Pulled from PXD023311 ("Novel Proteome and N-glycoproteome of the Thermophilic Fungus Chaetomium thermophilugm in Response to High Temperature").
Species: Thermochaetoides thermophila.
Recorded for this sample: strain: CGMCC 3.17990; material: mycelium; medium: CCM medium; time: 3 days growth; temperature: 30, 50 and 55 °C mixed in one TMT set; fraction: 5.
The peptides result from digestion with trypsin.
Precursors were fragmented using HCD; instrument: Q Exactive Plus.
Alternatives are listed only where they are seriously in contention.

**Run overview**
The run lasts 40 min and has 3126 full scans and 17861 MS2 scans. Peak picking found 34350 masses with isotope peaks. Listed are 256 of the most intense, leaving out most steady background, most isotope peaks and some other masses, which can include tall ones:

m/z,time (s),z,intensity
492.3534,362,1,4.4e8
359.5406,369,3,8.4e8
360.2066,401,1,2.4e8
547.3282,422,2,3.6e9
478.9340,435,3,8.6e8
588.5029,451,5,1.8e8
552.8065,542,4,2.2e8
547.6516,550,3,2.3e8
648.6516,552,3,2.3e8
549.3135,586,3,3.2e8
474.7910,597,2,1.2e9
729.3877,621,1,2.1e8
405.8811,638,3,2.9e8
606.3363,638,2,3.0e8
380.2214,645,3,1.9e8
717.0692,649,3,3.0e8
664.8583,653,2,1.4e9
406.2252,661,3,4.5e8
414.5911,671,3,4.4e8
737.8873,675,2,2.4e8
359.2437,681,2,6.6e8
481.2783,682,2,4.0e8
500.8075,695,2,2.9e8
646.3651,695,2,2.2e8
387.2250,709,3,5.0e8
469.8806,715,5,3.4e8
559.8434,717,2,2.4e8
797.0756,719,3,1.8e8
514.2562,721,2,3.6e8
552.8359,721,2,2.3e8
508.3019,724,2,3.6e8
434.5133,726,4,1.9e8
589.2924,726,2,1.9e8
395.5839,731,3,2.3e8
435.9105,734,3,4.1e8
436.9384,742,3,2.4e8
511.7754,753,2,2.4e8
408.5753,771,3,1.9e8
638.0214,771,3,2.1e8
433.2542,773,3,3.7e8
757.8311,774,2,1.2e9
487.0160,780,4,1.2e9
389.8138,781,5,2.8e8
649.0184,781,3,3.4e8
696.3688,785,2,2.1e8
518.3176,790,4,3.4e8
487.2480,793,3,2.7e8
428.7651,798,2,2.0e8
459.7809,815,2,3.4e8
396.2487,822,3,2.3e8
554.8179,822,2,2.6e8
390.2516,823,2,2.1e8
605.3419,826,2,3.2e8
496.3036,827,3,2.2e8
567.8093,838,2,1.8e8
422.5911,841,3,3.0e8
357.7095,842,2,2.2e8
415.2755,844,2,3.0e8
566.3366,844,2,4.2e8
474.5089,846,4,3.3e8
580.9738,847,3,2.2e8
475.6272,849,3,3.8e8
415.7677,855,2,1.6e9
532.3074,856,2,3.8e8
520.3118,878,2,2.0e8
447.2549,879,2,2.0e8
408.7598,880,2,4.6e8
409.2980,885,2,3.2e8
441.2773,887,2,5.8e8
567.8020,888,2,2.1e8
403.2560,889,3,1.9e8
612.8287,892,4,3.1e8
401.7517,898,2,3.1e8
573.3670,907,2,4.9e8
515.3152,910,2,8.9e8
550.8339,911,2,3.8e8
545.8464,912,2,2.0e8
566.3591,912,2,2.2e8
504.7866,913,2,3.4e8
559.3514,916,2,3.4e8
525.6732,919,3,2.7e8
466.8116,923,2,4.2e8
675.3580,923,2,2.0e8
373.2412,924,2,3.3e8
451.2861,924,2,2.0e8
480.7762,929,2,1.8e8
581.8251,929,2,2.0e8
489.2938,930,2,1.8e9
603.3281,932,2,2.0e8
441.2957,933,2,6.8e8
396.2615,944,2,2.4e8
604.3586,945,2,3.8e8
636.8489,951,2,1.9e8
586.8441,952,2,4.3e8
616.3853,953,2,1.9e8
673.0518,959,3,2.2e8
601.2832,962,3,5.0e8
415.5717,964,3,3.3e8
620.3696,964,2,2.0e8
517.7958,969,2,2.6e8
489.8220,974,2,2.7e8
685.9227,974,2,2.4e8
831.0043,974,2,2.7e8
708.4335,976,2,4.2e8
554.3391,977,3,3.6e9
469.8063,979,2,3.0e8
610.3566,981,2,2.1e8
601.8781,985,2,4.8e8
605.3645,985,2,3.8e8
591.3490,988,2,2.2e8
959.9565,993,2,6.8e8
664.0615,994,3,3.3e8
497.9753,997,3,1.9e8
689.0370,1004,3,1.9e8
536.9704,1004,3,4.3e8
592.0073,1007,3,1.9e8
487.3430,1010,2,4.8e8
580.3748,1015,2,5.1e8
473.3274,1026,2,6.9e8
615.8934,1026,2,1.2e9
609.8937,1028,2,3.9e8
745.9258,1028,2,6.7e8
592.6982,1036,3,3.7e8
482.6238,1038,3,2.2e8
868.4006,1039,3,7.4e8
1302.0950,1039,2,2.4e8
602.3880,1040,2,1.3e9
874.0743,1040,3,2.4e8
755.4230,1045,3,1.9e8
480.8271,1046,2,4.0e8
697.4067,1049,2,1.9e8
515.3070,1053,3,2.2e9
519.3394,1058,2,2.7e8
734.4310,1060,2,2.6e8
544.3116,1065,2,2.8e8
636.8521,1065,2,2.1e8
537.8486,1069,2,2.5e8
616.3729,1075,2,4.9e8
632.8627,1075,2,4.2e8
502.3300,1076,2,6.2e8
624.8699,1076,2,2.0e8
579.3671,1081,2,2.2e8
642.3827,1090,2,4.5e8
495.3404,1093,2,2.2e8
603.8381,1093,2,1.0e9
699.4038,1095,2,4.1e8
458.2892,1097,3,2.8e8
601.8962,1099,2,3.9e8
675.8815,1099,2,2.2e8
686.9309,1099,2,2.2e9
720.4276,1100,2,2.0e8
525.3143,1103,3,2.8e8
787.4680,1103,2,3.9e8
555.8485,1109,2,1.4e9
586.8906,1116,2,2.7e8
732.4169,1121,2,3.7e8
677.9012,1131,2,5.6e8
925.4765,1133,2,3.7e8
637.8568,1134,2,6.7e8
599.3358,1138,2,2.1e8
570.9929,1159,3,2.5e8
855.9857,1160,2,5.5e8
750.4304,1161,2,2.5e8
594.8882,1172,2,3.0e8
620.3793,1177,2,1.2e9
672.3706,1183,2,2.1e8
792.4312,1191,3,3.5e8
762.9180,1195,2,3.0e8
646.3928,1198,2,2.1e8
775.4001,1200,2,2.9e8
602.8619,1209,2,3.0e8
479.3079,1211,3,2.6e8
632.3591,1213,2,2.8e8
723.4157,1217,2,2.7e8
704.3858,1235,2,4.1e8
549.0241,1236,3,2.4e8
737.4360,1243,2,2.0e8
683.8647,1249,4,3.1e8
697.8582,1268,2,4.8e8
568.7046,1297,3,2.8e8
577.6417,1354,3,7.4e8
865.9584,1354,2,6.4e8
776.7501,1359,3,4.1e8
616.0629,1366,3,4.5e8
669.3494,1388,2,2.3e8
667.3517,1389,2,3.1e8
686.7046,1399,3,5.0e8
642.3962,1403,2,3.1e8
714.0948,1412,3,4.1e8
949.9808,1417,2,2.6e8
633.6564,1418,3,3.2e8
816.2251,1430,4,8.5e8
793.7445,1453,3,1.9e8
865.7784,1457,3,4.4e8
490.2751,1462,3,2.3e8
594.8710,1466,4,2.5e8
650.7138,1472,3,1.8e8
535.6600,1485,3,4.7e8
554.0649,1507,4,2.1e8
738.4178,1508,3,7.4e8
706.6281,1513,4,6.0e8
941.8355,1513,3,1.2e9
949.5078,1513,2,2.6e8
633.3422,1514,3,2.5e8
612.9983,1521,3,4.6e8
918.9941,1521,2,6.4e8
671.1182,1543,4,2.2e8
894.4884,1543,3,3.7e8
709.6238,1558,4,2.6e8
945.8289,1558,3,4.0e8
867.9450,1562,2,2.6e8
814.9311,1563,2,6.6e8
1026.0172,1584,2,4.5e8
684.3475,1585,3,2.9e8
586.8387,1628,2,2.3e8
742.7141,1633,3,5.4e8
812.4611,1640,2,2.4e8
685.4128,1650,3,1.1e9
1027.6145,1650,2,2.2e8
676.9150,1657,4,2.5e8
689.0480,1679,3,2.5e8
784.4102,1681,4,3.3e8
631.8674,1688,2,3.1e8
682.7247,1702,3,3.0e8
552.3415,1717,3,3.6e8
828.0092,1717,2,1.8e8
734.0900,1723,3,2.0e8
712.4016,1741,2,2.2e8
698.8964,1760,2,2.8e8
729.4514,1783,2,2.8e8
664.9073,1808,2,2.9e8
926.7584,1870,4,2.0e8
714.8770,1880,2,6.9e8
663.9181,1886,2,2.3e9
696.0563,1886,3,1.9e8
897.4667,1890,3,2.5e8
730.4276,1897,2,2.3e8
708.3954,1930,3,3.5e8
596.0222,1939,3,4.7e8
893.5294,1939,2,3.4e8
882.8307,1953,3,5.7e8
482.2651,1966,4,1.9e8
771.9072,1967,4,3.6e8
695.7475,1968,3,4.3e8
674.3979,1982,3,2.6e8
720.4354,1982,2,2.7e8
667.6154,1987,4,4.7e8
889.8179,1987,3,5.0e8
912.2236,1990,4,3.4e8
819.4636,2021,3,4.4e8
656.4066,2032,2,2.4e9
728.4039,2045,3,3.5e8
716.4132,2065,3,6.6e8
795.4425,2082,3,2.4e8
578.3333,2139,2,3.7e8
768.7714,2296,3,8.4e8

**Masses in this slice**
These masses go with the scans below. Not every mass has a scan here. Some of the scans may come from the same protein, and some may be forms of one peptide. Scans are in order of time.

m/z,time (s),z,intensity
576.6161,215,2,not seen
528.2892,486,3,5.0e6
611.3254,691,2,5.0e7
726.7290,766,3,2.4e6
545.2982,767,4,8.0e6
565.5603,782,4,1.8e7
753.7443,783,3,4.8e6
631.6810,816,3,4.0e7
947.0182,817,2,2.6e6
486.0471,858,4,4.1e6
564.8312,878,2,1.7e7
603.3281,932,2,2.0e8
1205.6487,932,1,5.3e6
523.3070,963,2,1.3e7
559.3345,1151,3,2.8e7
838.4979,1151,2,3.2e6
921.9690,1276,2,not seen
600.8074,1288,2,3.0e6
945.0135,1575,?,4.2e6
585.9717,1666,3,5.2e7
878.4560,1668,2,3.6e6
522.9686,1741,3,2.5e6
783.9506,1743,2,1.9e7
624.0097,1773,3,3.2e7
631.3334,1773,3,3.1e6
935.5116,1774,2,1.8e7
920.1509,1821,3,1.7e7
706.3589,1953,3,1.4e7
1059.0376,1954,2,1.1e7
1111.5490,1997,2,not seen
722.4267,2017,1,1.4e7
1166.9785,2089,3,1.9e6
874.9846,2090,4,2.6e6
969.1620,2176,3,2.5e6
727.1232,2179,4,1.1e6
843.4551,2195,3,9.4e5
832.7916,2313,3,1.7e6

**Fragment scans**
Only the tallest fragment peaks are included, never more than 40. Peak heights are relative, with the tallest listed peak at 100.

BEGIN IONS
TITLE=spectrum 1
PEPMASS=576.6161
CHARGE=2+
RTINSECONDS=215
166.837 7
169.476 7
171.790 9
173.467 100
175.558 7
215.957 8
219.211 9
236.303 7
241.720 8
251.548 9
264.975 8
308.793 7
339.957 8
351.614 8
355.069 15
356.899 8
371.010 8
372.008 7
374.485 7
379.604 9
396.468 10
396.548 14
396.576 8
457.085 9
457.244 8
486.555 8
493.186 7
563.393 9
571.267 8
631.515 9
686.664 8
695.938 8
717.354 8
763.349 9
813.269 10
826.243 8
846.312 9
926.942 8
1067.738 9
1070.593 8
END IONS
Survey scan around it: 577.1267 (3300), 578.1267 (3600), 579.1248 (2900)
Peptide candidates: none found

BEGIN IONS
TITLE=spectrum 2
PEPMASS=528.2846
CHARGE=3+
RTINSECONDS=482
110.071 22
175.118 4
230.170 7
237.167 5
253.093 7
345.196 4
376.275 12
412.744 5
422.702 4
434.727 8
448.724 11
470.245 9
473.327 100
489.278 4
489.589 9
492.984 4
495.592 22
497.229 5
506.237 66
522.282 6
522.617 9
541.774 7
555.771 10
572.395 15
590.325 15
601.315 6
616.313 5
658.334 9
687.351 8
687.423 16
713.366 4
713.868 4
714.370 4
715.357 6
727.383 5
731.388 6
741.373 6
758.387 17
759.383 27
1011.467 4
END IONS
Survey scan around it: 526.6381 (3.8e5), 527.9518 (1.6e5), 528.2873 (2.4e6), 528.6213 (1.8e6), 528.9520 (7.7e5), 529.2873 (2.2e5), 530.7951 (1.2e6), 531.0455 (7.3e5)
Peptide candidates:
- (+229.16)-DQQGTHDVPK(+229.16) 0.90
Peak identities: 110.071 (imm. H), 230.170 (intact tag), 237.167 (y2 2+), 253.093 (int HD), 345.196 (b1), 376.275 (y1), 412.744 (y5 2+), 448.724 (b6 2+), 473.327 (y2), 497.229 (b7-H2O 2+), 506.237 (b7 2+), 522.282 (precursor-H2O 3+), 522.617 (precursor-NH3 3+), 555.771 (b8 2+), 572.395 (y3), 601.315 (b3), 658.334 (b4), 687.423 (y4), 731.388 (a5), 741.373 (b5-H2O), 759.383 (b5), 1011.467 (b7)

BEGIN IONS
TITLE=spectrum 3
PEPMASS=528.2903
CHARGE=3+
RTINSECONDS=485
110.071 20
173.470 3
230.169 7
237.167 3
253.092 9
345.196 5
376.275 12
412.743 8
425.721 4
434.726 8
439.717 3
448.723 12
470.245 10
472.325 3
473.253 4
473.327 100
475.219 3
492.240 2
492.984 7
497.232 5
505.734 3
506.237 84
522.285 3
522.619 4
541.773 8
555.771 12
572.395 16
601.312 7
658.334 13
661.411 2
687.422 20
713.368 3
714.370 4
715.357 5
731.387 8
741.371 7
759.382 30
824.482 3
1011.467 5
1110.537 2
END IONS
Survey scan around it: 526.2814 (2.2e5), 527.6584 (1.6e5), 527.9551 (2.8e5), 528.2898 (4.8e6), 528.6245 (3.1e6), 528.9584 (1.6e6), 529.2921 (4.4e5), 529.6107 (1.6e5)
The same precursor as scan 2 and at about the same time. The peaks in common include scan 2's b7 2+, b8 2+, y1, y2, y2 2+, y3, y4 and y5 2+.
Peptide candidates:
- (+229.16)-DQQGTHDVPK(+229.16) 0.99
Peak identities: 110.071 (imm. H), 230.169 (intact tag), 237.167 (y2 2+), 253.092 (int HD), 345.196 (b1), 376.275 (y1), 412.743 (y5 2+), 439.717 (b6-H2O 2+), 448.723 (b6 2+), 473.253 (b2), 473.327 (y2), 497.232 (b7-H2O 2+), 506.237 (b7 2+), 522.285 (precursor-H2O 3+), 522.619 (precursor-NH3 3+), 555.771 (b8 2+), 572.395 (y3), 601.312 (b3), 658.334 (b4), 687.422 (y4), 731.387 (a5), 741.371 (b5-H2O), 759.382 (b5), 824.482 (y5), 1011.467 (b7), 1110.537 (b8)

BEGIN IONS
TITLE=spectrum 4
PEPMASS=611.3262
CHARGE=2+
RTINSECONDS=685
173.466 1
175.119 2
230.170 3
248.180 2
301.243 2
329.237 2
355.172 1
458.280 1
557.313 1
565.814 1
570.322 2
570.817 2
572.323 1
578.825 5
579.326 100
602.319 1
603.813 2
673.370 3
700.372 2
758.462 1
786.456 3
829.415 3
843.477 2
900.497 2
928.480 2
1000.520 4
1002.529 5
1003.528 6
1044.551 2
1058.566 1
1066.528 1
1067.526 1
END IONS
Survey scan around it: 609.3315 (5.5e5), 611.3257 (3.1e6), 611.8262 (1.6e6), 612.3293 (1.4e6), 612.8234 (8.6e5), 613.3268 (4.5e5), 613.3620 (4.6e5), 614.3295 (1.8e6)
Peptide candidates:
- (+229.16)-VENTIGGM(+15.99)R 0.90
Peak identities: 175.119 (y1), 230.170 (intact tag), 301.243 (a1), 329.237 (b1), 458.280 (b2), 572.323 (b3), 579.326 (precursor-CH4SO 2+), 602.319 (precursor-H2O 2+), 673.370 (b4), 700.372 (y7-CH4SO), 758.462 (a5), 786.456 (b5), 829.415 (y8-CH4SO), 843.477 (b6), 900.497 (b7)

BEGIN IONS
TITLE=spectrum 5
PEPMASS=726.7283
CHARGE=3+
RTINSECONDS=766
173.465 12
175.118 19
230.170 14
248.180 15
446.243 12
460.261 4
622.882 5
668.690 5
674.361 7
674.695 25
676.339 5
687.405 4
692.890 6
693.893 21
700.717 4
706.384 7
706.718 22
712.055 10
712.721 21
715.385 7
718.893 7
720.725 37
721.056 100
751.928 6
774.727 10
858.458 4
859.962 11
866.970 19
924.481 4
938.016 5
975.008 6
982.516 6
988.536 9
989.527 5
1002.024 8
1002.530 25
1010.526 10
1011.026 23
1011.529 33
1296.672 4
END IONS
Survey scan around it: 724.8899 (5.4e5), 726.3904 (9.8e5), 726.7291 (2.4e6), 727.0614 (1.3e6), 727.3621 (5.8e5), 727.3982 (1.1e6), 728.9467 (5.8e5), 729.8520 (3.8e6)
Peptide candidates:
- (+229.16)-TDTQVLK(+229.16)EESERER 0.99
Peak identities: 175.118 (y1), 230.170 (intact tag), 446.243 (b2), 460.261 (y3), 622.882 (b7 2+), 676.339 (y5), 687.405 (b8 2+), 720.725 (precursor-H2O 3+), 721.056 (precursor-NH3 3+), 751.928 (b9 2+), 858.458 (y12-NH3 2+), 859.962 (b11 2+), 866.970 (y12 2+), 924.481 (y13 2+), 938.016 (b12 2+), 1002.530 (b13 2+)

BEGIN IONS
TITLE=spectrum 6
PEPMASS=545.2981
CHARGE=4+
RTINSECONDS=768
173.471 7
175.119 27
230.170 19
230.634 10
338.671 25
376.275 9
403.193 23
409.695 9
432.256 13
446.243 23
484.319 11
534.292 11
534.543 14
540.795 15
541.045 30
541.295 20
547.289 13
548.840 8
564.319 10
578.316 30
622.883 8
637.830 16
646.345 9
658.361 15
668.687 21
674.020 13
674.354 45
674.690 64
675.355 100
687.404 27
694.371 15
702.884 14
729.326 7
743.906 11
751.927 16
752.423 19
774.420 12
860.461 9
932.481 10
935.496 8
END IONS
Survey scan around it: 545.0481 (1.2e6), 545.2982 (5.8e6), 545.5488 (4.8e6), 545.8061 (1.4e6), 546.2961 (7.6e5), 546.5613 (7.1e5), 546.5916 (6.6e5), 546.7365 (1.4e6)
The same neutral mass as scan 5, in a different charge state and at about the same time. Recurring here: that scan's b2, b7 2+, b8 2+, b9 2+ and y1.
Peptide candidates:
- (+229.16)-TDTQVLK(+229.16)EESERER 0.99
Peak identities: 175.119 (y1), 230.170 (intact tag), 230.634 (y3 2+), 338.671 (y5 2+), 403.193 (y6 2+), 446.243 (b2), 540.795 (precursor-H2O 4+), 541.045 (precursor-NH3 4+), 541.295 (precursor-NH3 4+ iso1), 547.289 (b3), 578.316 (y12 3+), 622.883 (b7 2+), 637.830 (y8-NH3 2+), 646.345 (y8 2+), 668.687 (b13 3+), 675.355 (b4), 687.404 (b8 2+), 694.371 (y9-NH3 2+), 702.884 (y9 2+), 743.906 (y10-NH3 2+), 751.927 (b9 2+), 752.423 (y10 2+), 774.420 (b5)

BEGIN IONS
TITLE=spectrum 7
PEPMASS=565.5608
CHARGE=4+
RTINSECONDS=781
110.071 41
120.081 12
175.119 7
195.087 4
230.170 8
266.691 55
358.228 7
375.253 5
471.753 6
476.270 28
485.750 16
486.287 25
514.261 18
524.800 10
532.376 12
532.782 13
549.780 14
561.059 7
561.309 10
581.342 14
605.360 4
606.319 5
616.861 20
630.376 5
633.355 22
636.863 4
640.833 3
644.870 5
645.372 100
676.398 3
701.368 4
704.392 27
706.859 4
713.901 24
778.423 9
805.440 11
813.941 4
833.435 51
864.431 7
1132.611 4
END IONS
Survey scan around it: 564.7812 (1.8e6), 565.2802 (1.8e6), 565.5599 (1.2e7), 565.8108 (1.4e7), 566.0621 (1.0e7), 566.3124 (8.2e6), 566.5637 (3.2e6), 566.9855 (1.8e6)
Peptide candidates:
- (+229.16)-QQFAEHGALSNTVDK(+229.16)R 0.99
Peak identities: 110.071 (imm. H), 120.081 (imm. F), 175.119 (y1), 195.087 (int HG), 230.170 (intact tag), 266.691 (y2 2+), 358.228 (b1), 476.270 (y11 3+), 485.750 (b6 2+), 486.287 (b2), 514.261 (b7 2+), 524.800 (y7 2+), 532.376 (y2), 549.780 (b8 2+), 561.059 (precursor-H2O 4+), 561.309 (precursor-NH3 4+), 581.342 (y8 2+), 605.360 (a3), 606.319 (b9 2+), 616.861 (y9 2+), 630.376 (y3-NH3), 633.355 (b3), 636.863 (y10-NH3 2+), 640.833 (b10-H2O 2+), 645.372 (y10 2+), 676.398 (a4), 704.392 (b4), 706.859 (b11 2+), 713.901 (y11 2+), 778.423 (y12 2+), 805.440 (a5), 813.941 (y13 2+), 833.435 (b5), 864.431 (b14 2+)

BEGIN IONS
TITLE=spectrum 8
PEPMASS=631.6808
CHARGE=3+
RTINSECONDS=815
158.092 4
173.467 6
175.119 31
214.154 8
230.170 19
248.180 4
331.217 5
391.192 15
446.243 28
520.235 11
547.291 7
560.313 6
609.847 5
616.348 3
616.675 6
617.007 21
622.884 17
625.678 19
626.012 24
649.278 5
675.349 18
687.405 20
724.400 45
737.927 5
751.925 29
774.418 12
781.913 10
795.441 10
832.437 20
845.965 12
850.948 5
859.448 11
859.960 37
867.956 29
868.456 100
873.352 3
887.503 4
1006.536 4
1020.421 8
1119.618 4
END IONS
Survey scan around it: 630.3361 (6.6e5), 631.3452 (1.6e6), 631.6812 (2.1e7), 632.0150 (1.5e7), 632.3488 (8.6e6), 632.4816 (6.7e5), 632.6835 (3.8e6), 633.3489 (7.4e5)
Relative to scan 5, the neutral mass is about 285.14 Da lighter. Shared peaks include that scan's b2, b7 2+, b8 2+, b9 2+, b11 2+ and y1. Shifted by that mass, divided by the ion's charge: scan 5's b12 2+ to 795.441 (b10 2+ here), y5 to 391.192 (y3 here), y12 2+ to 724.400 (y10 2+ here), y13 2+ to 781.913 (y11 2+ here).
Peptide candidates:
- (+229.16)-TDTQVLK(+229.16)EESER 0.99
Peak identities: 158.092 (y1-NH3), 175.119 (y1), 230.170 (intact tag), 331.217 (b1), 391.192 (y3), 446.243 (b2), 520.235 (y4), 547.291 (b3), 560.313 (y7 2+), 609.847 (y8 2+), 616.348 (int K(+229.16)EE), 622.884 (b7 2+), 625.678 (precursor-H2O 3+), 626.012 (precursor-H2O 3+ iso1), 649.278 (y5), 675.349 (b4), 687.405 (b8 2+), 724.400 (y10 2+), 751.925 (b9 2+), 774.418 (b5), 781.913 (y11 2+), 795.441 (b10 2+), 859.960 (b11 2+), 887.503 (b6), 1006.536 (y6), 1119.618 (y7)

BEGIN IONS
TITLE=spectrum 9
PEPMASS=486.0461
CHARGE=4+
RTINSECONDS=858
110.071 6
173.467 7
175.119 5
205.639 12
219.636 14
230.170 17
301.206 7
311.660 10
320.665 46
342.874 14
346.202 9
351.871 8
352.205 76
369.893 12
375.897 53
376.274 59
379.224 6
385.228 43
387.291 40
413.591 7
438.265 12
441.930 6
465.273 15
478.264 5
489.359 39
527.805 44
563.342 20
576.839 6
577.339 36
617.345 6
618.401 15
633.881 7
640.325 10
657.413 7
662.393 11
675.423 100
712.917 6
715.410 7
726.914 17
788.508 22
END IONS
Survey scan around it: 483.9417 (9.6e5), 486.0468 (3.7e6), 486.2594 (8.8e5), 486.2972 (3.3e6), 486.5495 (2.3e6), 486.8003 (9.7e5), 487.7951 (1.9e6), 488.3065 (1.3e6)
Peptide candidates:
- (+229.16)-AHSD(+57.02)K(+229.16)VIGELK(+229.16) 0.70
Peak identities: 110.071 (imm. H), 219.636 (b2 2+), 230.170 (intact tag), 301.206 (b1), 352.205 (b5 3+), 376.274 (y1), 385.228 (b6 3+), 438.265 (b2), 441.930 (b8 3+), 489.359 (y2), 527.805 (b5 2+), 577.339 (b6 2+), 617.345 (int SD(+57.02)K(+229.16)), 618.401 (y3), 633.881 (b7 2+), 657.413 (y4-H2O), 662.393 (b8 2+), 675.423 (y4), 726.914 (b9 2+), 788.508 (y5)

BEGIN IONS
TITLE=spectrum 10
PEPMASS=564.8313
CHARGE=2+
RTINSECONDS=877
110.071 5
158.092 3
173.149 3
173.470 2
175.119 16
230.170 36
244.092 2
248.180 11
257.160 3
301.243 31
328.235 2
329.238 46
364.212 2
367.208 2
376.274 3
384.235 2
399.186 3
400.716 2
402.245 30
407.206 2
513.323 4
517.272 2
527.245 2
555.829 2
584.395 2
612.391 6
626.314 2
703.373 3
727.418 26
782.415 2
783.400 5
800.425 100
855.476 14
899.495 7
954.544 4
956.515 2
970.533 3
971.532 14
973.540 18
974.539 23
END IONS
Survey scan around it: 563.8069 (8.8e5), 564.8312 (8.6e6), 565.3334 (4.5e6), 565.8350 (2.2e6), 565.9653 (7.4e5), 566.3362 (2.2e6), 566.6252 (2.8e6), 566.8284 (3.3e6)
Peptide candidates:
- (+229.16)-VPSVN(+0.98)QVR 0.99
Peak identities: 158.092 (y1-NH3), 175.119 (y1), 230.170 (intact tag), 244.092 (int N(+0.98)Q), 257.160 (y2-NH3), 301.243 (a1), 329.238 (b1), 384.235 (y3-H2O), 399.186 (int PSVN(+0.98)), 400.716 (y7 2+), 402.245 (y3), 513.323 (b3), 517.272 (y4), 527.245 (int PSVN(+0.98)Q), 555.829 (precursor-H2O 2+), 584.395 (a4), 612.391 (b4), 626.314 (int PSVN(+0.98)QV), 703.373 (y6), 727.418 (b5), 782.415 (y7-H2O), 783.400 (y7-NH3), 800.425 (y7), 855.476 (b6), 954.544 (b7)

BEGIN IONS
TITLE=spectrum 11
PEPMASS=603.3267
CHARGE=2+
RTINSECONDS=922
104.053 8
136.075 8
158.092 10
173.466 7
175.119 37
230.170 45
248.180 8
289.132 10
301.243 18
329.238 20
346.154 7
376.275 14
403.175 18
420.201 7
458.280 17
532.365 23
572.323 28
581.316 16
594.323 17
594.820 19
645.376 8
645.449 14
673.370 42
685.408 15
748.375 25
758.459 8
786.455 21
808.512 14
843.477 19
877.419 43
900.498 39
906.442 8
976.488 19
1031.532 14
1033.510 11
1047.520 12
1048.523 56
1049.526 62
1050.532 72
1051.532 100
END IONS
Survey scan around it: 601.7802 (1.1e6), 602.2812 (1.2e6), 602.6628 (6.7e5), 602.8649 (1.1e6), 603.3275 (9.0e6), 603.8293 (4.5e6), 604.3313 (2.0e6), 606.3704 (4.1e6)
Relative to scan 4, the neutral mass is about 16.00 Da lighter. Shared peaks include that scan's b1, b2, b3, b4, b5, b6, b7 and y1.
Peptide candidates:
- (+229.16)-VENTIGGMR 0.99
Peak identities: 104.053 (imm. M), 158.092 (y1-NH3), 175.119 (y1), 230.170 (intact tag), 289.132 (y2-NH3), 301.243 (a1), 329.238 (b1), 346.154 (y3-NH3), 403.175 (y4-NH3), 420.201 (y4), 458.280 (b2), 572.323 (b3), 594.323 (precursor-H2O 2+), 594.820 (precursor-NH3 2+), 645.376 (a4), 673.370 (b4), 748.375 (y7), 758.459 (a5), 786.455 (b5), 843.477 (b6), 877.419 (y8), 900.498 (b7), 1031.532 (b8)

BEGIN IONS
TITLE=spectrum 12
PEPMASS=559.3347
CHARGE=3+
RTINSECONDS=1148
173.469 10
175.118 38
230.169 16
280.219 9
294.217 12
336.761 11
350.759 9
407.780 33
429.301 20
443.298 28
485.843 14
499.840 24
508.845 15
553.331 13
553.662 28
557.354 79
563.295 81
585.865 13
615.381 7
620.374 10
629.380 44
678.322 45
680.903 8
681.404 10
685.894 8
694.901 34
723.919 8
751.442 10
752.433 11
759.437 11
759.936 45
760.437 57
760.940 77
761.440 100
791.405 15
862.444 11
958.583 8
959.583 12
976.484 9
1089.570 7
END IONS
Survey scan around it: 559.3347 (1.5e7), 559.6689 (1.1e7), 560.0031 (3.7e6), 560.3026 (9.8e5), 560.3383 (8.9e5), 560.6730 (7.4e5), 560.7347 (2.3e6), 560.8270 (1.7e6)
Peptide candidates:
- (+229.16)-K(+229.16)LNALN(+0.98)GSMIR 0.99
Peak identities: 175.118 (y1), 230.169 (intact tag), 294.217 (b1 2+), 350.759 (b2 2+), 407.780 (b3 2+), 443.298 (b4 2+), 499.840 (b5 2+), 553.331 (precursor-H2O 3+), 553.662 (precursor-NH3 3+), 557.354 (b6 2+), 563.295 (y5), 585.865 (b7 2+), 620.374 (b8-H2O 2+), 629.380 (b8 2+), 678.322 (y6), 685.894 (b9-H2O 2+), 694.901 (b9 2+), 751.442 (b10 2+), 791.405 (y7), 862.444 (y8), 976.484 (y9), 1089.570 (y10)

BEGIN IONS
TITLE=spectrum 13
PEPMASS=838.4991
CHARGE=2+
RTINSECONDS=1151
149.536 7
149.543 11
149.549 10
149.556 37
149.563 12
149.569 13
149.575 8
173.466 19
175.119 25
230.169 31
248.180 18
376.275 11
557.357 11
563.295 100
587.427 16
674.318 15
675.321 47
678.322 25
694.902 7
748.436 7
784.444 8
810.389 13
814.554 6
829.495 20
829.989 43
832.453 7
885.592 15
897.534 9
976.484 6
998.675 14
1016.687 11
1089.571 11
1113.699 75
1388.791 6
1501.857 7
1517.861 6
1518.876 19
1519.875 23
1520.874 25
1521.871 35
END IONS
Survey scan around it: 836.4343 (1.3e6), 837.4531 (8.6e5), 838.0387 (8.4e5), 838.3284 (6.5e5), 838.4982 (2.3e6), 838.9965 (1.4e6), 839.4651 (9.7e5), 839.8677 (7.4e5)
Same neutral mass as scan 12, in a different charge state and at about the same time. The peaks in common include scan 12's b6 2+, b9 2+, y1, y5, y6, y9 and y10.
Peptide candidates:
- (+229.16)-K(+229.16)LNALN(+0.98)GSMIR 0.99
Peak identities: 175.119 (y1), 230.169 (intact tag), 557.357 (b6 2+), 563.295 (y5), 587.427 (b1), 678.322 (y6), 694.902 (b9 2+), 814.554 (b3), 829.495 (precursor-H2O 2+), 829.989 (precursor-NH3 2+), 885.592 (b4), 976.484 (y9), 998.675 (b5), 1089.571 (y10), 1113.699 (b6), 1388.791 (b9)

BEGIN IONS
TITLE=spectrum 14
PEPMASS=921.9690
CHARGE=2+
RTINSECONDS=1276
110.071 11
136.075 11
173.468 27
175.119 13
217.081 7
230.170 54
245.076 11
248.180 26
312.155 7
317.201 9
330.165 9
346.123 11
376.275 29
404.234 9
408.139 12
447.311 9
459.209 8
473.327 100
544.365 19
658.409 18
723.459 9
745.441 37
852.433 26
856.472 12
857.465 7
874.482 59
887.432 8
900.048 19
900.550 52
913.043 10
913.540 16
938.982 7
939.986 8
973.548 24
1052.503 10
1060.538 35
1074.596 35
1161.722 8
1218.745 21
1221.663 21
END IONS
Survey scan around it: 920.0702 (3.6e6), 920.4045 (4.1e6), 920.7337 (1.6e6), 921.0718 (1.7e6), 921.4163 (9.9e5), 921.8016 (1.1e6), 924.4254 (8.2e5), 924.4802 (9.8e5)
Peptide candidates:
- LTDEYFTVESNAPK(+229.16) 0.99
Peak identities: 136.075 (imm. Y), 217.081 (int TD), 230.170 (intact tag), 245.076 (int DE), 312.155 (b3-H2O), 330.165 (b3), 346.123 (int TDE), 376.275 (y1), 408.139 (int DEY), 459.209 (b4), 473.327 (y2), 544.365 (y3), 658.409 (y4), 745.441 (y5), 856.472 (y6-H2O), 874.482 (y6), 973.548 (y7), 1074.596 (y8), 1221.663 (y9)

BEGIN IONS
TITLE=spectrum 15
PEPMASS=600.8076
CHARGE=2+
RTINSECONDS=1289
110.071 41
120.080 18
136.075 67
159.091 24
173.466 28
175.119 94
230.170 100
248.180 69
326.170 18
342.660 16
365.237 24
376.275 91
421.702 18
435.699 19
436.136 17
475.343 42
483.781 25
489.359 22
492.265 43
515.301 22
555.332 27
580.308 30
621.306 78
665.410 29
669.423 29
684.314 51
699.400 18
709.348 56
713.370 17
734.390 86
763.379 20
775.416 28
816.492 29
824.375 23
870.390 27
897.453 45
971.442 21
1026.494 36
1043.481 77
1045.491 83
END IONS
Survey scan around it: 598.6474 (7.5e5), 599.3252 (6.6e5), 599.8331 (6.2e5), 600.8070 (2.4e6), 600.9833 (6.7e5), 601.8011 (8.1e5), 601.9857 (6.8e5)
Peptide candidates:
- (+229.16)-FDEIYER 0.95
Peak identities: 120.080 (imm. F), 136.075 (imm. Y), 175.119 (y1), 230.170 (intact tag), 492.265 (b2), 580.308 (y4), 621.306 (b3), 709.348 (y5), 734.390 (b4), 824.375 (y6), 897.453 (b5), 1026.494 (b6)
Looks chimeric with: (+229.16)-DHSDWIFGHVK(+229.16), charge 3, m/z 600.32; its peaks: 376.275 (y1), 475.343 (y2), 669.423 (y4), 684.314 (b4), 816.492 (y5), 870.390 (b5)

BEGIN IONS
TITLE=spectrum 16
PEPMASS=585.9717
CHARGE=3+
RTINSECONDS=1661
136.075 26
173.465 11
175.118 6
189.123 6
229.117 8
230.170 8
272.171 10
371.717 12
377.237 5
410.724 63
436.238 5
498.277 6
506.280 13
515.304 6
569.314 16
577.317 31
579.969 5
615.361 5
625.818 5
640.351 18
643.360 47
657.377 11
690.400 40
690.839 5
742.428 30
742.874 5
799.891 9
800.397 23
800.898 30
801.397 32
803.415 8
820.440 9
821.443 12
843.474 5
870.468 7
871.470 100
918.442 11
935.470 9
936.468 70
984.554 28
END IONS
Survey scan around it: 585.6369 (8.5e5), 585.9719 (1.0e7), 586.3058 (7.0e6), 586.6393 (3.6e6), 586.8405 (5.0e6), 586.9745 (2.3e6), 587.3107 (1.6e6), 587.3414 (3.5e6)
Peptide candidates:
- (+229.16)-FEALMDYAASRPR 0.99
Peak identities: 136.075 (imm. Y), 175.118 (y1), 230.170 (intact tag), 272.171 (y2), 377.237 (b1), 410.724 (y7 2+), 498.277 (y4-NH3), 506.280 (b2), 515.304 (y4), 569.314 (y5-NH3), 577.317 (b3), 579.969 (precursor-H2O 3+), 625.818 (y11 2+), 640.351 (y6-NH3), 657.377 (y6), 690.400 (b4), 742.874 (b11 2+), 803.415 (y7-NH3), 820.440 (y7), 821.443 (b5), 935.470 (y8), 936.468 (b6)
Looks chimeric with: (+229.16)-EAGGVVELVA, charge 2, m/z 586.84; its peaks: 189.123 (y2), 643.360 (b5), 742.428 (b6), 871.470 (b7), 984.554 (b8)

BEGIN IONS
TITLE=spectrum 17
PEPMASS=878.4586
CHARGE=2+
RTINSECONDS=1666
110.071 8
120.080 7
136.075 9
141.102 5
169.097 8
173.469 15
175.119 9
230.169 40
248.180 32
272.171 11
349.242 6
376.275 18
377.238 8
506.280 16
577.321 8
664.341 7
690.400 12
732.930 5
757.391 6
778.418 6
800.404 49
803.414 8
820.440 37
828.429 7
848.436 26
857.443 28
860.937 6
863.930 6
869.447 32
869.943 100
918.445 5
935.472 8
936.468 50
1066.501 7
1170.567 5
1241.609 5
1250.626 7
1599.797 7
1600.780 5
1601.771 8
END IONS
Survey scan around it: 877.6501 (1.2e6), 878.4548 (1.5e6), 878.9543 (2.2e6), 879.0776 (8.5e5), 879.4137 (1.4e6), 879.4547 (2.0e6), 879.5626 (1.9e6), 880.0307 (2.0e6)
The same neutral mass as scan 16, in a different charge state and at about the same time. Shared peaks include scan 16's b2, b3, b4, b6, y1, y2, y7 and y8.
Peptide candidates:
- (+229.16)-FEALMDYAASRPR 0.99
Peak identities: 120.080 (imm. F), 136.075 (imm. Y), 175.119 (y1), 230.169 (intact tag), 272.171 (y2), 349.242 (a1), 377.238 (b1), 506.280 (b2), 577.321 (b3), 690.400 (b4), 803.414 (y7-NH3), 820.440 (y7), 869.447 (precursor-H2O 2+), 869.943 (precursor-NH3 2+), 935.472 (y8), 936.468 (b6), 1066.501 (y9), 1170.567 (b8), 1241.609 (b9), 1250.626 (y11)

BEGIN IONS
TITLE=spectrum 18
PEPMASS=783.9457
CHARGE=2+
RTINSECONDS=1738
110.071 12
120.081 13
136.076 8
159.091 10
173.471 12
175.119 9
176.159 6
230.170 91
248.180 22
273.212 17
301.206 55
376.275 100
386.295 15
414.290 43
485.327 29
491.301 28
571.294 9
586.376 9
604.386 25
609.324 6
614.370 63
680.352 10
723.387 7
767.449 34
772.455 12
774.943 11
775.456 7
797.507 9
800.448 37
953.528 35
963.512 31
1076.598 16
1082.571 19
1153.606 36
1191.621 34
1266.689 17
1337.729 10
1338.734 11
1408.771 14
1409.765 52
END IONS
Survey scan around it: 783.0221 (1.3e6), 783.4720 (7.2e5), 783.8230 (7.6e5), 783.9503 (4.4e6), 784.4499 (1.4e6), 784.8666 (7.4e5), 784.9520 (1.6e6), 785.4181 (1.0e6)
Peptide candidates:
- (+229.16)-AIAEWYIDK(+229.16) 0.99
Peak identities: 136.076 (imm. Y), 159.091 (imm. W), 230.170 (intact tag), 273.212 (a1), 301.206 (b1), 376.275 (y1), 386.295 (a2), 414.290 (b2), 485.327 (b3), 491.301 (y2), 586.376 (y3-H2O), 604.386 (y3), 614.370 (b4), 767.449 (y4), 772.455 (a5), 774.943 (precursor-H2O 2+), 800.448 (b5), 953.528 (y5), 963.512 (b6), 1076.598 (b7), 1082.571 (y6), 1153.606 (y7), 1191.621 (b8), 1266.689 (y8)

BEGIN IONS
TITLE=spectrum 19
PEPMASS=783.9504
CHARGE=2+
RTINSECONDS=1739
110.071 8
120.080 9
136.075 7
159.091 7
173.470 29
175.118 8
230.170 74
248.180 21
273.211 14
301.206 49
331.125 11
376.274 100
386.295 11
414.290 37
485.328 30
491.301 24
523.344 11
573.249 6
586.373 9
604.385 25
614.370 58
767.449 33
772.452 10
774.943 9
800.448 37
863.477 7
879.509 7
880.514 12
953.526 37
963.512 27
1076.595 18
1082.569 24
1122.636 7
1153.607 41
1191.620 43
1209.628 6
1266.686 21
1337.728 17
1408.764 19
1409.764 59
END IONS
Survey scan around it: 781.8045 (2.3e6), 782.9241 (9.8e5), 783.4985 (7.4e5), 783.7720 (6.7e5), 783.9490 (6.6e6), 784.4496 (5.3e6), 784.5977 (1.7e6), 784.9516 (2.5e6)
Same precursor as scan 18 and at about the same time. Recurring here: scan 18's y1, y2, y3, y4, y5, y6, y7 and y8.
Peptide candidates:
- (+229.16)-AIAEWYIDK(+229.16) 0.99
Peak identities: 136.075 (imm. Y), 159.091 (imm. W), 230.170 (intact tag), 273.211 (a1), 301.206 (b1), 376.274 (y1), 386.295 (a2), 414.290 (b2), 485.328 (b3), 491.301 (y2), 586.373 (y3-H2O), 604.385 (y3), 614.370 (b4), 767.449 (y4), 772.452 (a5), 774.943 (precursor-H2O 2+), 800.448 (b5), 953.526 (y5), 963.512 (b6), 1076.595 (b7), 1082.569 (y6), 1153.607 (y7), 1191.620 (b8), 1266.686 (y8)

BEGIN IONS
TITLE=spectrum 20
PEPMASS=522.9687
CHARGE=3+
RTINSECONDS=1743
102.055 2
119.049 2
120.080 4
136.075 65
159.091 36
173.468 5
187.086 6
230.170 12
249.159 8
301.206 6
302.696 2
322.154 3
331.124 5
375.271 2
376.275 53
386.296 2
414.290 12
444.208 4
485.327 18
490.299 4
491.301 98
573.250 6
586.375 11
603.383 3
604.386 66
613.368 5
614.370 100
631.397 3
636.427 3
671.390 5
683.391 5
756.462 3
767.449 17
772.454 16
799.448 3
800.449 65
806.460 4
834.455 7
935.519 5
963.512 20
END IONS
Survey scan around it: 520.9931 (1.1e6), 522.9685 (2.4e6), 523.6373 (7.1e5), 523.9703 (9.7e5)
The same neutral mass as scan 19, in a different charge state and at about the same time. Shared peaks include scan 19's b3, b4, b5, b6, y1, y2, y3 and y4.
Peptide candidates:
- (+229.16)-AIAEWYIDK(+229.16) 0.99
Peak identities: 102.055 (imm. E), 136.075 (imm. Y), 159.091 (imm. W), 230.170 (intact tag), 301.206 (b1), 302.696 (y3 2+), 376.275 (y1), 386.296 (a2), 414.290 (b2), 485.327 (b3), 491.301 (y2), 586.375 (y3-H2O), 604.386 (y3), 614.370 (b4), 767.449 (y4), 772.454 (a5), 800.449 (b5), 935.519 (y5-H2O), 963.512 (b6)

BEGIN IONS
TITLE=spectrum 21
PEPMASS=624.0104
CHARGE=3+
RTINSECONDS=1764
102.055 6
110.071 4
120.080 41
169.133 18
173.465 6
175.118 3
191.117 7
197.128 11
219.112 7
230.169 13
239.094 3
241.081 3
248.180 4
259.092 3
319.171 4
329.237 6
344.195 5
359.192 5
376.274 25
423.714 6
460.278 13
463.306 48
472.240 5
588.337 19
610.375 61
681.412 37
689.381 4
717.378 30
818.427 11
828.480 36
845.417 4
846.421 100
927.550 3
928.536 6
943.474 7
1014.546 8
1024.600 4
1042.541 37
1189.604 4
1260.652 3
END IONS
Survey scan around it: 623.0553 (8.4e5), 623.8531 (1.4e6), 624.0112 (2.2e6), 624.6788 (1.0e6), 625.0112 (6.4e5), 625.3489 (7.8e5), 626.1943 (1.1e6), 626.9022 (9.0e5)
Peptide candidates:
- (+229.16)-VMQEEPVFAFSK(+229.16) 0.99
Peak identities: 102.055 (imm. E), 120.080 (imm. F), 169.133 (int PV-CO), 191.117 (int FA-CO), 197.128 (int PV), 219.112 (int FA), 230.169 (intact tag), 241.081 (int EE-H2O), 259.092 (int EE), 329.237 (b1), 344.195 (int PVF), 376.274 (y1), 460.278 (b2), 463.306 (y2), 588.337 (b3), 610.375 (y3), 681.412 (y4), 689.381 (a4), 717.378 (b4), 818.427 (a5), 828.480 (y5), 846.421 (b5), 927.550 (y6), 943.474 (b6), 1014.546 (a7), 1024.600 (y7), 1042.541 (b7), 1189.604 (b8), 1260.652 (b9)

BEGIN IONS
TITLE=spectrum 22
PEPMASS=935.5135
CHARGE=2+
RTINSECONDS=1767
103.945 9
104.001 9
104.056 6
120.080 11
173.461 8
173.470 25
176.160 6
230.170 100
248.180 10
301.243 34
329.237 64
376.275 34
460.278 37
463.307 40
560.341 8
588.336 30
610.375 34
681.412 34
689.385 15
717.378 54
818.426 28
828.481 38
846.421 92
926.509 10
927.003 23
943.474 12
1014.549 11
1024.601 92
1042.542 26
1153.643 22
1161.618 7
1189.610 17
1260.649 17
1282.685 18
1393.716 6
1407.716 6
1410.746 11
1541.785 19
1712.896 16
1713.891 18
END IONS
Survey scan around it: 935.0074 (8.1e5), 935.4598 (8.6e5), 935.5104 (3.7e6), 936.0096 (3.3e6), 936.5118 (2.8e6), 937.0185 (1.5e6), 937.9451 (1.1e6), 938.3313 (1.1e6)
The same neutral mass as scan 21, at another charge and at about the same time. Recurring here: scan 21's b8, b9, y1, y2, y3, y4, y5 and y7.
Peptide candidates:
- (+229.16)-VMQEEPVFAFSK(+229.16) 0.99
Peak identities: 120.080 (imm. F), 230.170 (intact tag), 301.243 (a1), 329.237 (b1), 376.275 (y1), 460.278 (b2), 463.307 (y2), 560.341 (a3), 588.336 (b3), 610.375 (y3), 681.412 (y4), 689.385 (a4), 717.378 (b4), 818.426 (a5), 828.481 (y5), 846.421 (b5), 926.509 (precursor-H2O 2+), 927.003 (precursor-NH3 2+), 943.474 (b6), 1014.549 (a7), 1024.601 (y7), 1042.542 (b7), 1153.643 (y8), 1161.618 (a8), 1189.610 (b8), 1260.649 (b9), 1282.685 (y9), 1393.716 (y10-NH3), 1407.716 (b10), 1410.746 (y10), 1541.785 (y11)

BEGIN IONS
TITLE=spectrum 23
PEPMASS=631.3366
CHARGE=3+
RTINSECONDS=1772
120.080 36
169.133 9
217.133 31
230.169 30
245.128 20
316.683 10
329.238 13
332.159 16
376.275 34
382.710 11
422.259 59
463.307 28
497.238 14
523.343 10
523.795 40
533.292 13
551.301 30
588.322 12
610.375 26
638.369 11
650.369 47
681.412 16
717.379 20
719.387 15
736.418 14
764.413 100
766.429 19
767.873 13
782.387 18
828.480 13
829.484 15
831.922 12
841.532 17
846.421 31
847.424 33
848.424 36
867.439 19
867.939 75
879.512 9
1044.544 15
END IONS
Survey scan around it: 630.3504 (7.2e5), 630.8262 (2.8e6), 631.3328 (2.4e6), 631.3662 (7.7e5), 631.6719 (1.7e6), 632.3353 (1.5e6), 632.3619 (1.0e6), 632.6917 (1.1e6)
Peptide candidates: not identified

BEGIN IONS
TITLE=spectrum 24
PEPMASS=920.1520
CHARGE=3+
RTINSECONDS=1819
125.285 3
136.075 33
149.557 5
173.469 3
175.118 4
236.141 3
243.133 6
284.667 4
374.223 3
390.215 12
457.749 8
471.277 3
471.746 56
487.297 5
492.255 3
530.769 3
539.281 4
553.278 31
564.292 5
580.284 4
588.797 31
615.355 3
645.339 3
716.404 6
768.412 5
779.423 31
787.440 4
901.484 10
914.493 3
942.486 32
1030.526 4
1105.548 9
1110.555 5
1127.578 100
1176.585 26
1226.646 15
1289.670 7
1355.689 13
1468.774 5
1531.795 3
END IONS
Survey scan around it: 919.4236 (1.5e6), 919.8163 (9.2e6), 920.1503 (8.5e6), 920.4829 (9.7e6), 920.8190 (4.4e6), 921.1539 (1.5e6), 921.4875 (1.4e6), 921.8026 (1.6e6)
Peptide candidates:
- (+229.16)-SGPPPNYYAILEVPENATQAQIR selected as M+1 0.99
Peak identities: 136.075 (imm. Y), 175.118 (y1), 243.133 (int LE), 374.223 (b2), 471.277 (b3), 487.297 (y4), 564.292 (y10 2+), 615.355 (y5), 716.404 (y6), 779.423 (b6), 787.440 (y7), 901.484 (y8), 914.493 (a7), 942.486 (b7), 1030.526 (y9), 1105.548 (b8), 1110.555 (y10-NH3), 1127.578 (y10), 1176.585 (b9), 1226.646 (y11), 1289.670 (b10), 1355.689 (y12), 1468.774 (y13), 1531.795 (b12)

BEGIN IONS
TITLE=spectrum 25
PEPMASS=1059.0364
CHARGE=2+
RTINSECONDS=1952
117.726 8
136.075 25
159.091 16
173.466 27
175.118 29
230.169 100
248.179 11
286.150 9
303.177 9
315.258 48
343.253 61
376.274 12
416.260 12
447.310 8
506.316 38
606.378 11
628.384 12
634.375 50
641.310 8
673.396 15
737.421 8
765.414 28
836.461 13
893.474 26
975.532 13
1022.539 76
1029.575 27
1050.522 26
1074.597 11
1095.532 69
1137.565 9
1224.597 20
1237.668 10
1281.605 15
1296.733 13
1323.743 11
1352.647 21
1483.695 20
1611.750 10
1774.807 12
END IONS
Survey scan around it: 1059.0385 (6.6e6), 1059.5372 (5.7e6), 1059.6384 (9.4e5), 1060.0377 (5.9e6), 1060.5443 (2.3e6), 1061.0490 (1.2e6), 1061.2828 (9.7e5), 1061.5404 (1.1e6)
Peptide candidates:
- (+229.16)-IYQMQSDWYSAVLQR 0.99
Peak identities: 136.075 (imm. Y), 159.091 (imm. W), 175.118 (y1), 230.169 (intact tag), 286.150 (y2-NH3), 303.177 (y2), 315.258 (a1), 343.253 (b1), 416.260 (y3), 506.316 (b2), 606.378 (a3), 634.375 (b3), 673.396 (y6), 737.421 (a4), 765.414 (b4), 836.461 (y7), 893.474 (b5), 1022.539 (y8), 1050.522 (precursor-NH3 2+), 1095.532 (b7), 1137.565 (y9), 1224.597 (y10), 1281.605 (b8), 1352.647 (y11), 1483.695 (y12), 1611.750 (y13), 1774.807 (y14)

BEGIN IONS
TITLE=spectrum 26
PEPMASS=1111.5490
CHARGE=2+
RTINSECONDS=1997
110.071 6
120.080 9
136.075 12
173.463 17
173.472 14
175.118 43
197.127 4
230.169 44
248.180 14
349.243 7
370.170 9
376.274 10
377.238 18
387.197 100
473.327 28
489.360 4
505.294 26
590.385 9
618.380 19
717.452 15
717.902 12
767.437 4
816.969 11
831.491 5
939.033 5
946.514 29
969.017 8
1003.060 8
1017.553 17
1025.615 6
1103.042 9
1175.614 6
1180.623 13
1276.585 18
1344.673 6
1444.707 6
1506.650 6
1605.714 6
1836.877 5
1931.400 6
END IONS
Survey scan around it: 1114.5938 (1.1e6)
Peptide candidates:
- (+229.16)-FQLVNDAYYTLYDPDR 0.99
Peak identities: 120.080 (imm. F), 136.075 (imm. Y), 175.118 (y1), 230.169 (intact tag), 349.243 (a1), 370.170 (y3-NH3), 377.238 (b1), 387.197 (y3), 505.294 (b2), 590.385 (a3), 618.380 (b3), 717.452 (b4), 831.491 (b5), 946.514 (b6), 1017.553 (b7), 1103.042 (precursor-NH3 2+), 1180.623 (b8), 1276.585 (y10)

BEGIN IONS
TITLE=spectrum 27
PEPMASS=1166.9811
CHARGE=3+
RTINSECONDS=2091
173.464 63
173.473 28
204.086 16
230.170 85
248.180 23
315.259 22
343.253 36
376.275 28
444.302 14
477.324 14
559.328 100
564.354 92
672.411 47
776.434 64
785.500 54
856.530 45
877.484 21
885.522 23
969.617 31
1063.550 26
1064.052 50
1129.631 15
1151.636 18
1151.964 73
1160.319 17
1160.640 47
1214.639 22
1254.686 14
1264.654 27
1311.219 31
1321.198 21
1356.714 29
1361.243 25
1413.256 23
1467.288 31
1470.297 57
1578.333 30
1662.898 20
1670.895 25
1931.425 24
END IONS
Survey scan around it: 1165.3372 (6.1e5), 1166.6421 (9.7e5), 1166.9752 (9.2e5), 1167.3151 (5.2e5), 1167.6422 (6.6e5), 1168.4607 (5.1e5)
Peptide candidates:
- (+229.16)-LTDLLALTSTLPGSRPYVESYLTPDSTK(+229.16) selected as M+2 0.90
Peak identities: 230.170 (intact tag), 315.259 (a1), 343.253 (b1), 376.275 (y1), 444.302 (b2), 477.324 (y2), 559.328 (b3), 564.354 (y3), 672.411 (b4), 776.434 (y5), 785.500 (b5), 856.530 (b6), 877.484 (y6), 969.617 (b7), 1063.550 (y17 2+), 1064.052 (y17 2+ iso1), 1160.640 (precursor-NH3 3+), 1264.654 (y21 2+), 1321.198 (y22 2+), 1356.714 (y23 2+), 1361.243 (b23 2+), 1413.256 (y24 2+), 1467.288 (b25 2+)

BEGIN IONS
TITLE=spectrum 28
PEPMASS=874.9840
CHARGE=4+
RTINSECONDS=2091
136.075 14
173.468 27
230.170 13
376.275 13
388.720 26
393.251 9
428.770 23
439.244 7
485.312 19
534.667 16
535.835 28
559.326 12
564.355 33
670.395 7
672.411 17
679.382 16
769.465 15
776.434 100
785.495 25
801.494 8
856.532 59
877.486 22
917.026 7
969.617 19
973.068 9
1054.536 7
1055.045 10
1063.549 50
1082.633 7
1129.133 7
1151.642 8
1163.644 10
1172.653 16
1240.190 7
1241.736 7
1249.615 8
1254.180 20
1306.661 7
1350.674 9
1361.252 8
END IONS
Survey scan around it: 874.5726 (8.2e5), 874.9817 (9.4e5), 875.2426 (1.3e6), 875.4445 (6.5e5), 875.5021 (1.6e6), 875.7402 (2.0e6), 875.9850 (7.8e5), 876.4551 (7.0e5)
Peptide candidates:
- (+229.16)-LTDLLALTSTLPGSRPYVESYLTPDSTK(+229.16) 0.99
Peak identities: 136.075 (imm. Y), 230.170 (intact tag), 376.275 (y1), 388.720 (y5 2+), 439.244 (y6 2+), 559.326 (b3), 564.355 (y3), 672.411 (b4), 679.382 (y4), 776.434 (y5), 785.495 (b5), 856.532 (b6), 877.486 (y6), 969.617 (b7), 1054.536 (y17-H2O 2+), 1055.045 (y17-NH3 2+), 1063.549 (y17 2+), 1129.133 (b19 2+), 1163.644 (b20-H2O 2+), 1172.653 (b20 2+), 1254.180 (b21 2+), 1361.252 (b23 2+)

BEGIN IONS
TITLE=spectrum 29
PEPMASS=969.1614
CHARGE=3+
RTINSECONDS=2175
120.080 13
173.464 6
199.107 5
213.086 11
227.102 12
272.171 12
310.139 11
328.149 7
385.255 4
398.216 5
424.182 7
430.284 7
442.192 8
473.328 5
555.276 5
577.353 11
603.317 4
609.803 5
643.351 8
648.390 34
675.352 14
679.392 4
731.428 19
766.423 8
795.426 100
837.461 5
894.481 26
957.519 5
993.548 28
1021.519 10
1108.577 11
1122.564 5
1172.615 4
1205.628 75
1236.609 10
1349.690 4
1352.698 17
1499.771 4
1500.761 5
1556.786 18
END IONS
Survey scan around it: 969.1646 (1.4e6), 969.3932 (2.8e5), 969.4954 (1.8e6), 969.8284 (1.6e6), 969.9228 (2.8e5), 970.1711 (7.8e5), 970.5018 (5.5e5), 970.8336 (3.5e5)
Peptide candidates:
- (+229.16)-TVFAM(+15.99)PETNIGFFPDVGASFFLPR 0.99
Peak identities: 120.080 (imm. F), 199.107 (int PE-CO), 213.086 (int PD), 227.102 (int PE), 272.171 (y2), 310.139 (int PET-H2O), 328.149 (int PET), 385.255 (y3), 430.284 (b2), 442.192 (int PETN), 555.276 (int PETNI), 577.353 (b3), 603.317 (y11 2+), 648.390 (b4), 679.392 (y5), 731.428 (b5-CH4SO), 766.423 (y6), 795.426 (b5), 837.461 (y7), 894.481 (y8), 957.519 (b7-CH4SO), 993.548 (y9), 1021.519 (b7), 1108.577 (y10), 1122.564 (b8), 1172.615 (b9-CH4SO), 1205.628 (y11), 1236.609 (b9), 1349.690 (b10), 1352.698 (y12), 1499.771 (y13), 1556.786 (y14)

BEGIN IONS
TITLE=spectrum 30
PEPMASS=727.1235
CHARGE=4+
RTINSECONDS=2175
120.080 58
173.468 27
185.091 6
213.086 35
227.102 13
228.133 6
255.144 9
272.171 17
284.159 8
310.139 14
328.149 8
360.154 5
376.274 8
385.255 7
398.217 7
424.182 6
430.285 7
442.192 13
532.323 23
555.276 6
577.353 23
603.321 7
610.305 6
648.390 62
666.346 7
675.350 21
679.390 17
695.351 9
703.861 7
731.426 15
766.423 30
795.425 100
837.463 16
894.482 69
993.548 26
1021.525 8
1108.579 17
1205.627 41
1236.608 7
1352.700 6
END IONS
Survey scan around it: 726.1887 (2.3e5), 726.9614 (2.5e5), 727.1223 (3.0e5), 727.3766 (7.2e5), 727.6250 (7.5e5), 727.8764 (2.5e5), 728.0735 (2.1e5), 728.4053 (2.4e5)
The same neutral mass as scan 29, in a different charge state and at about the same time. Shared peaks include scan 29's y6, y7, y8, y9, y10, y11, y11 2+ and y12.
Peptide candidates:
- (+229.16)-TVFAM(+15.99)PETNIGFFPDVGASFFLPR 0.99
Peak identities: 120.080 (imm. F), 185.091 (int PD-CO), 213.086 (int PD), 227.102 (int PE), 228.133 (int NI), 255.144 (y2-NH3), 272.171 (y2), 310.139 (int PET-H2O), 328.149 (int PET), 360.154 (int FPD), 385.255 (y3), 430.285 (b2), 442.192 (int PETN), 532.323 (y4), 555.276 (int PETNI), 577.353 (b3), 603.321 (y11 2+), 648.390 (b4), 679.390 (y5), 731.426 (b5-CH4SO), 766.423 (y6), 795.425 (b5), 837.463 (y7), 894.482 (y8), 993.548 (y9), 1021.525 (b7), 1108.579 (y10), 1205.627 (y11), 1236.608 (b9), 1352.700 (y12)

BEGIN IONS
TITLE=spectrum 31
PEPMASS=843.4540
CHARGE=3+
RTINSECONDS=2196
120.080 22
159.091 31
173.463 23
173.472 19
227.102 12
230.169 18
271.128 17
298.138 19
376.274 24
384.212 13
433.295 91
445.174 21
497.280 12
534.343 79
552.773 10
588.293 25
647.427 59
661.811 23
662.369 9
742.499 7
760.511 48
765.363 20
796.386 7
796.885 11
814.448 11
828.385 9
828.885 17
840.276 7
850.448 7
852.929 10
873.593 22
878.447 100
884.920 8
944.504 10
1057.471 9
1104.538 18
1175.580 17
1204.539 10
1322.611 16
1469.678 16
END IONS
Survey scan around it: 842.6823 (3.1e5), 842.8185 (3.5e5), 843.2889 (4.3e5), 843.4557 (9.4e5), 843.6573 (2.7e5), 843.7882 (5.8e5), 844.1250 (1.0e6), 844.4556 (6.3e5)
Peptide candidates:
- (+229.16)-TGTEM(+15.99)LPEAM(+15.99)FWLLLTGK(+229.16) 0.99
Peak identities: 120.080 (imm. F), 159.091 (imm. W), 227.102 (int PE), 230.169 (intact tag), 298.138 (int PEA), 376.274 (y1), 433.295 (y2), 445.174 (int PEAM(+15.99)), 534.343 (y3), 647.427 (y4), 742.499 (y5-H2O), 760.511 (y5), 765.363 (b5), 814.448 (b6-CH4SO), 850.448 (a6), 873.593 (y6), 878.447 (b6), 1104.538 (b8), 1175.580 (b9), 1322.611 (b10), 1469.678 (b11)

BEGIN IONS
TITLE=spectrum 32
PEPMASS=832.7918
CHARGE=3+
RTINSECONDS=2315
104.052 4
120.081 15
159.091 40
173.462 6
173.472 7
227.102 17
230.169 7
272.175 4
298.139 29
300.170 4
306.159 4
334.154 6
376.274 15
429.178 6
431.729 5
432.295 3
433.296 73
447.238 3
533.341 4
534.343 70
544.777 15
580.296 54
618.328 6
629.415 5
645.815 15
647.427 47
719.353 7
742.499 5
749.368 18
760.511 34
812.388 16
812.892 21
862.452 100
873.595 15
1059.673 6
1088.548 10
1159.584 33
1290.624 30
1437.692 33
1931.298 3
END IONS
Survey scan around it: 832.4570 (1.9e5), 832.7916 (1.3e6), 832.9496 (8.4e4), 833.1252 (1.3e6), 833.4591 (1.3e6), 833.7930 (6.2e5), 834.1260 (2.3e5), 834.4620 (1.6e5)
Compared with scan 31, the neutral mass is about 31.99 Da lighter. The peaks in common include scan 31's y1, y2, y3, y4, y5 and y6. Shifted by that mass: that scan's b10 to 1290.624, b11 to 1437.692.
Peptide candidates:
- (+229.16)-TGTEMLPEAMFWLLLTGK(+229.16) 0.99
Peak identities: 104.052 (imm. M), 120.081 (imm. F), 159.091 (imm. W), 227.102 (int PE), 230.169 (intact tag), 272.175 (int WL-CO), 298.139 (int PEA), 300.170 (int WL), 306.159 (int FW-CO), 334.154 (int FW), 376.274 (y1), 429.178 (int PEAM), 433.296 (y2), 447.238 (int FWL), 534.343 (y3), 618.328 (b4), 629.415 (y4-H2O), 647.427 (y4), 742.499 (y5-H2O), 749.368 (b5), 760.511 (y5), 862.452 (b6), 873.595 (y6), 1059.673 (y7), 1088.548 (b8), 1159.584 (b9), 1290.624 (b10), 1437.692 (b11)

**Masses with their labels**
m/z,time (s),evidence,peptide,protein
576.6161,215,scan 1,unknown,-
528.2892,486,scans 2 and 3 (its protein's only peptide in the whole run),(+229.16)-DQQGTHDVPK(+229.16),MOZ protein represents a chromatin-associated acetyltransferase (G0S6W1) (rests on one peptide)
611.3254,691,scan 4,(+229.16)-VENTIGGM(+15.99)R,Citrate synthase (G0S0Q0)
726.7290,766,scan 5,(+229.16)-TDTQVLK(+229.16)EESERER,Uncharacterized protein (G0S0C9)
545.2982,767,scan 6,(+229.16)-TDTQVLK(+229.16)EESERER,Uncharacterized protein (G0S0C9)
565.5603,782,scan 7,(+229.16)-QQFAEHGALSNTVDK(+229.16)R,Glutaminase-like protein (G0SE26)
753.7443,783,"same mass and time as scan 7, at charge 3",(+229.16)-QQFAEHGALSNTVDK(+229.16)R,Glutaminase-like protein (G0SE26)
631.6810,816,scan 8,(+229.16)-TDTQVLK(+229.16)EESER,Uncharacterized protein (G0S0C9)
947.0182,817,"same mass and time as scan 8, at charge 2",(+229.16)-TDTQVLK(+229.16)EESER,Uncharacterized protein (G0S0C9)
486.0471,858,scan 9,(+229.16)-AHSD(+57.02)K(+229.16)VIGELK(+229.16) (uncertain),"Citrate synthase (G0S0Q0), if the peptide is right"
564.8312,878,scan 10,(+229.16)-VPSVN(+0.98)QVR,Citrate synthase (G0S0Q0)
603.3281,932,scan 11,(+229.16)-VENTIGGMR,Citrate synthase (G0S0Q0)
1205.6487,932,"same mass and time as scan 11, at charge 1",(+229.16)-VENTIGGMR,Citrate synthase (G0S0Q0)
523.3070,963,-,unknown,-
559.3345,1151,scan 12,(+229.16)-K(+229.16)LNALN(+0.98)GSMIR,3-hydroxyisobutyryl-CoA hydrolase (G0SFA5)
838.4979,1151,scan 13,(+229.16)-K(+229.16)LNALN(+0.98)GSMIR,3-hydroxyisobutyryl-CoA hydrolase (G0SFA5)
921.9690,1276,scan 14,LTDEYFTVESNAPK(+229.16),3-hydroxyisobutyryl-CoA hydrolase (G0SFA5)
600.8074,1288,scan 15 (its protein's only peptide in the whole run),(+229.16)-FDEIYER,AAA+ ATPase domain-containing protein (G0SHE5) (rests on one peptide)
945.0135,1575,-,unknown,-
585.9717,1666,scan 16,(+229.16)-FEALMDYAASRPR,Citrate synthase (G0S0Q0)
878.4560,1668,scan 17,(+229.16)-FEALMDYAASRPR,Citrate synthase (G0S0Q0)
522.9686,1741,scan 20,(+229.16)-AIAEWYIDK(+229.16),Glutaminase-like protein (G0SE26)
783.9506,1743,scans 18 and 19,(+229.16)-AIAEWYIDK(+229.16),Glutaminase-like protein (G0SE26)
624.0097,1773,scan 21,(+229.16)-VMQEEPVFAFSK(+229.16),Glutaminase-like protein (G0SE26)
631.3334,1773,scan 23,unknown,-
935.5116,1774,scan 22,(+229.16)-VMQEEPVFAFSK(+229.16),Glutaminase-like protein (G0SE26)
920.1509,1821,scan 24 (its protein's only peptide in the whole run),(+229.16)-SGPPPNYYAILEVPENATQAQIR selected as M+1,J domain-containing protein (G0SD81) (rests on one peptide)
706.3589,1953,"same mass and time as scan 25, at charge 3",(+229.16)-IYQMQSDWYSAVLQR,Glutaminase-like protein (G0SE26)
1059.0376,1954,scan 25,(+229.16)-IYQMQSDWYSAVLQR,Glutaminase-like protein (G0SE26)
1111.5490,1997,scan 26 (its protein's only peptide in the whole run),(+229.16)-FQLVNDAYYTLYDPDR,J domain-containing protein (G0SD81) (rests on one peptide)
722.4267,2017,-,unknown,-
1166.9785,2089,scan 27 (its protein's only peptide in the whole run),(+229.16)-LTDLLALTSTLPGSRPYVESYLTPDSTK(+229.16) selected as M+2,3-keto-steroid reductase (G0SA28) (rests on one peptide)
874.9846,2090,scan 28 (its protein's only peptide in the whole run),(+229.16)-LTDLLALTSTLPGSRPYVESYLTPDSTK(+229.16),3-keto-steroid reductase (G0SA28) (rests on one peptide)
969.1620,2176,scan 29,(+229.16)-TVFAM(+15.99)PETNIGFFPDVGASFFLPR,3-hydroxyisobutyryl-CoA hydrolase (G0SFA5)
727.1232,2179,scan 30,(+229.16)-TVFAM(+15.99)PETNIGFFPDVGASFFLPR,3-hydroxyisobutyryl-CoA hydrolase (G0SFA5)
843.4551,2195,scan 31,(+229.16)-TGTEM(+15.99)LPEAM(+15.99)FWLLLTGK(+229.16),Citrate synthase (G0S0Q0)
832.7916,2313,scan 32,(+229.16)-TGTEMLPEAMFWLLLTGK(+229.16),Citrate synthase (G0S0Q0)

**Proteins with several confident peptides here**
- Scans 4, 10, 11, 16, 17, 31 and 32: 4 peptides of Citrate synthase (CTHT_0010810, G0S0Q0, Chaetomium thermophilum). These scans cover residues 68-76, 113-138 and 364-376 of its 473 residues. Scan 9 may belong here too.
- Scans 5, 6 and 8: 2 peptides of Uncharacterized protein (CTHT_0009570, G0S0C9, Chaetomium thermophilum). These scans cover residues 100-113 of its 128 residues.
- Scans 7, 18, 19, 20, 21, 22 and 25: 4 peptides of Glutaminase-like protein (CTHT_0062180, G0SE26, Chaetomium thermophilum). These scans cover residues 236-251, 255-266, 597-605 and 683-697 of its 823 residues.
- Scans 12, 13, 14, 29 and 30: 3 peptides of 3-hydroxyisobutyryl-CoA hydrolase (CTHT_0061360, G0SFA5, Chaetomium thermophilum). These scans cover residues 95-105, 205-228 and 425-438 of its 515 residues.
- Scans 24 and 26: 2 peptides of J domain-containing protein (CTHT_0059270, G0SD81, Chaetomium thermophilum). These scans cover residues 5-27 and 56-71 of its 258 residues.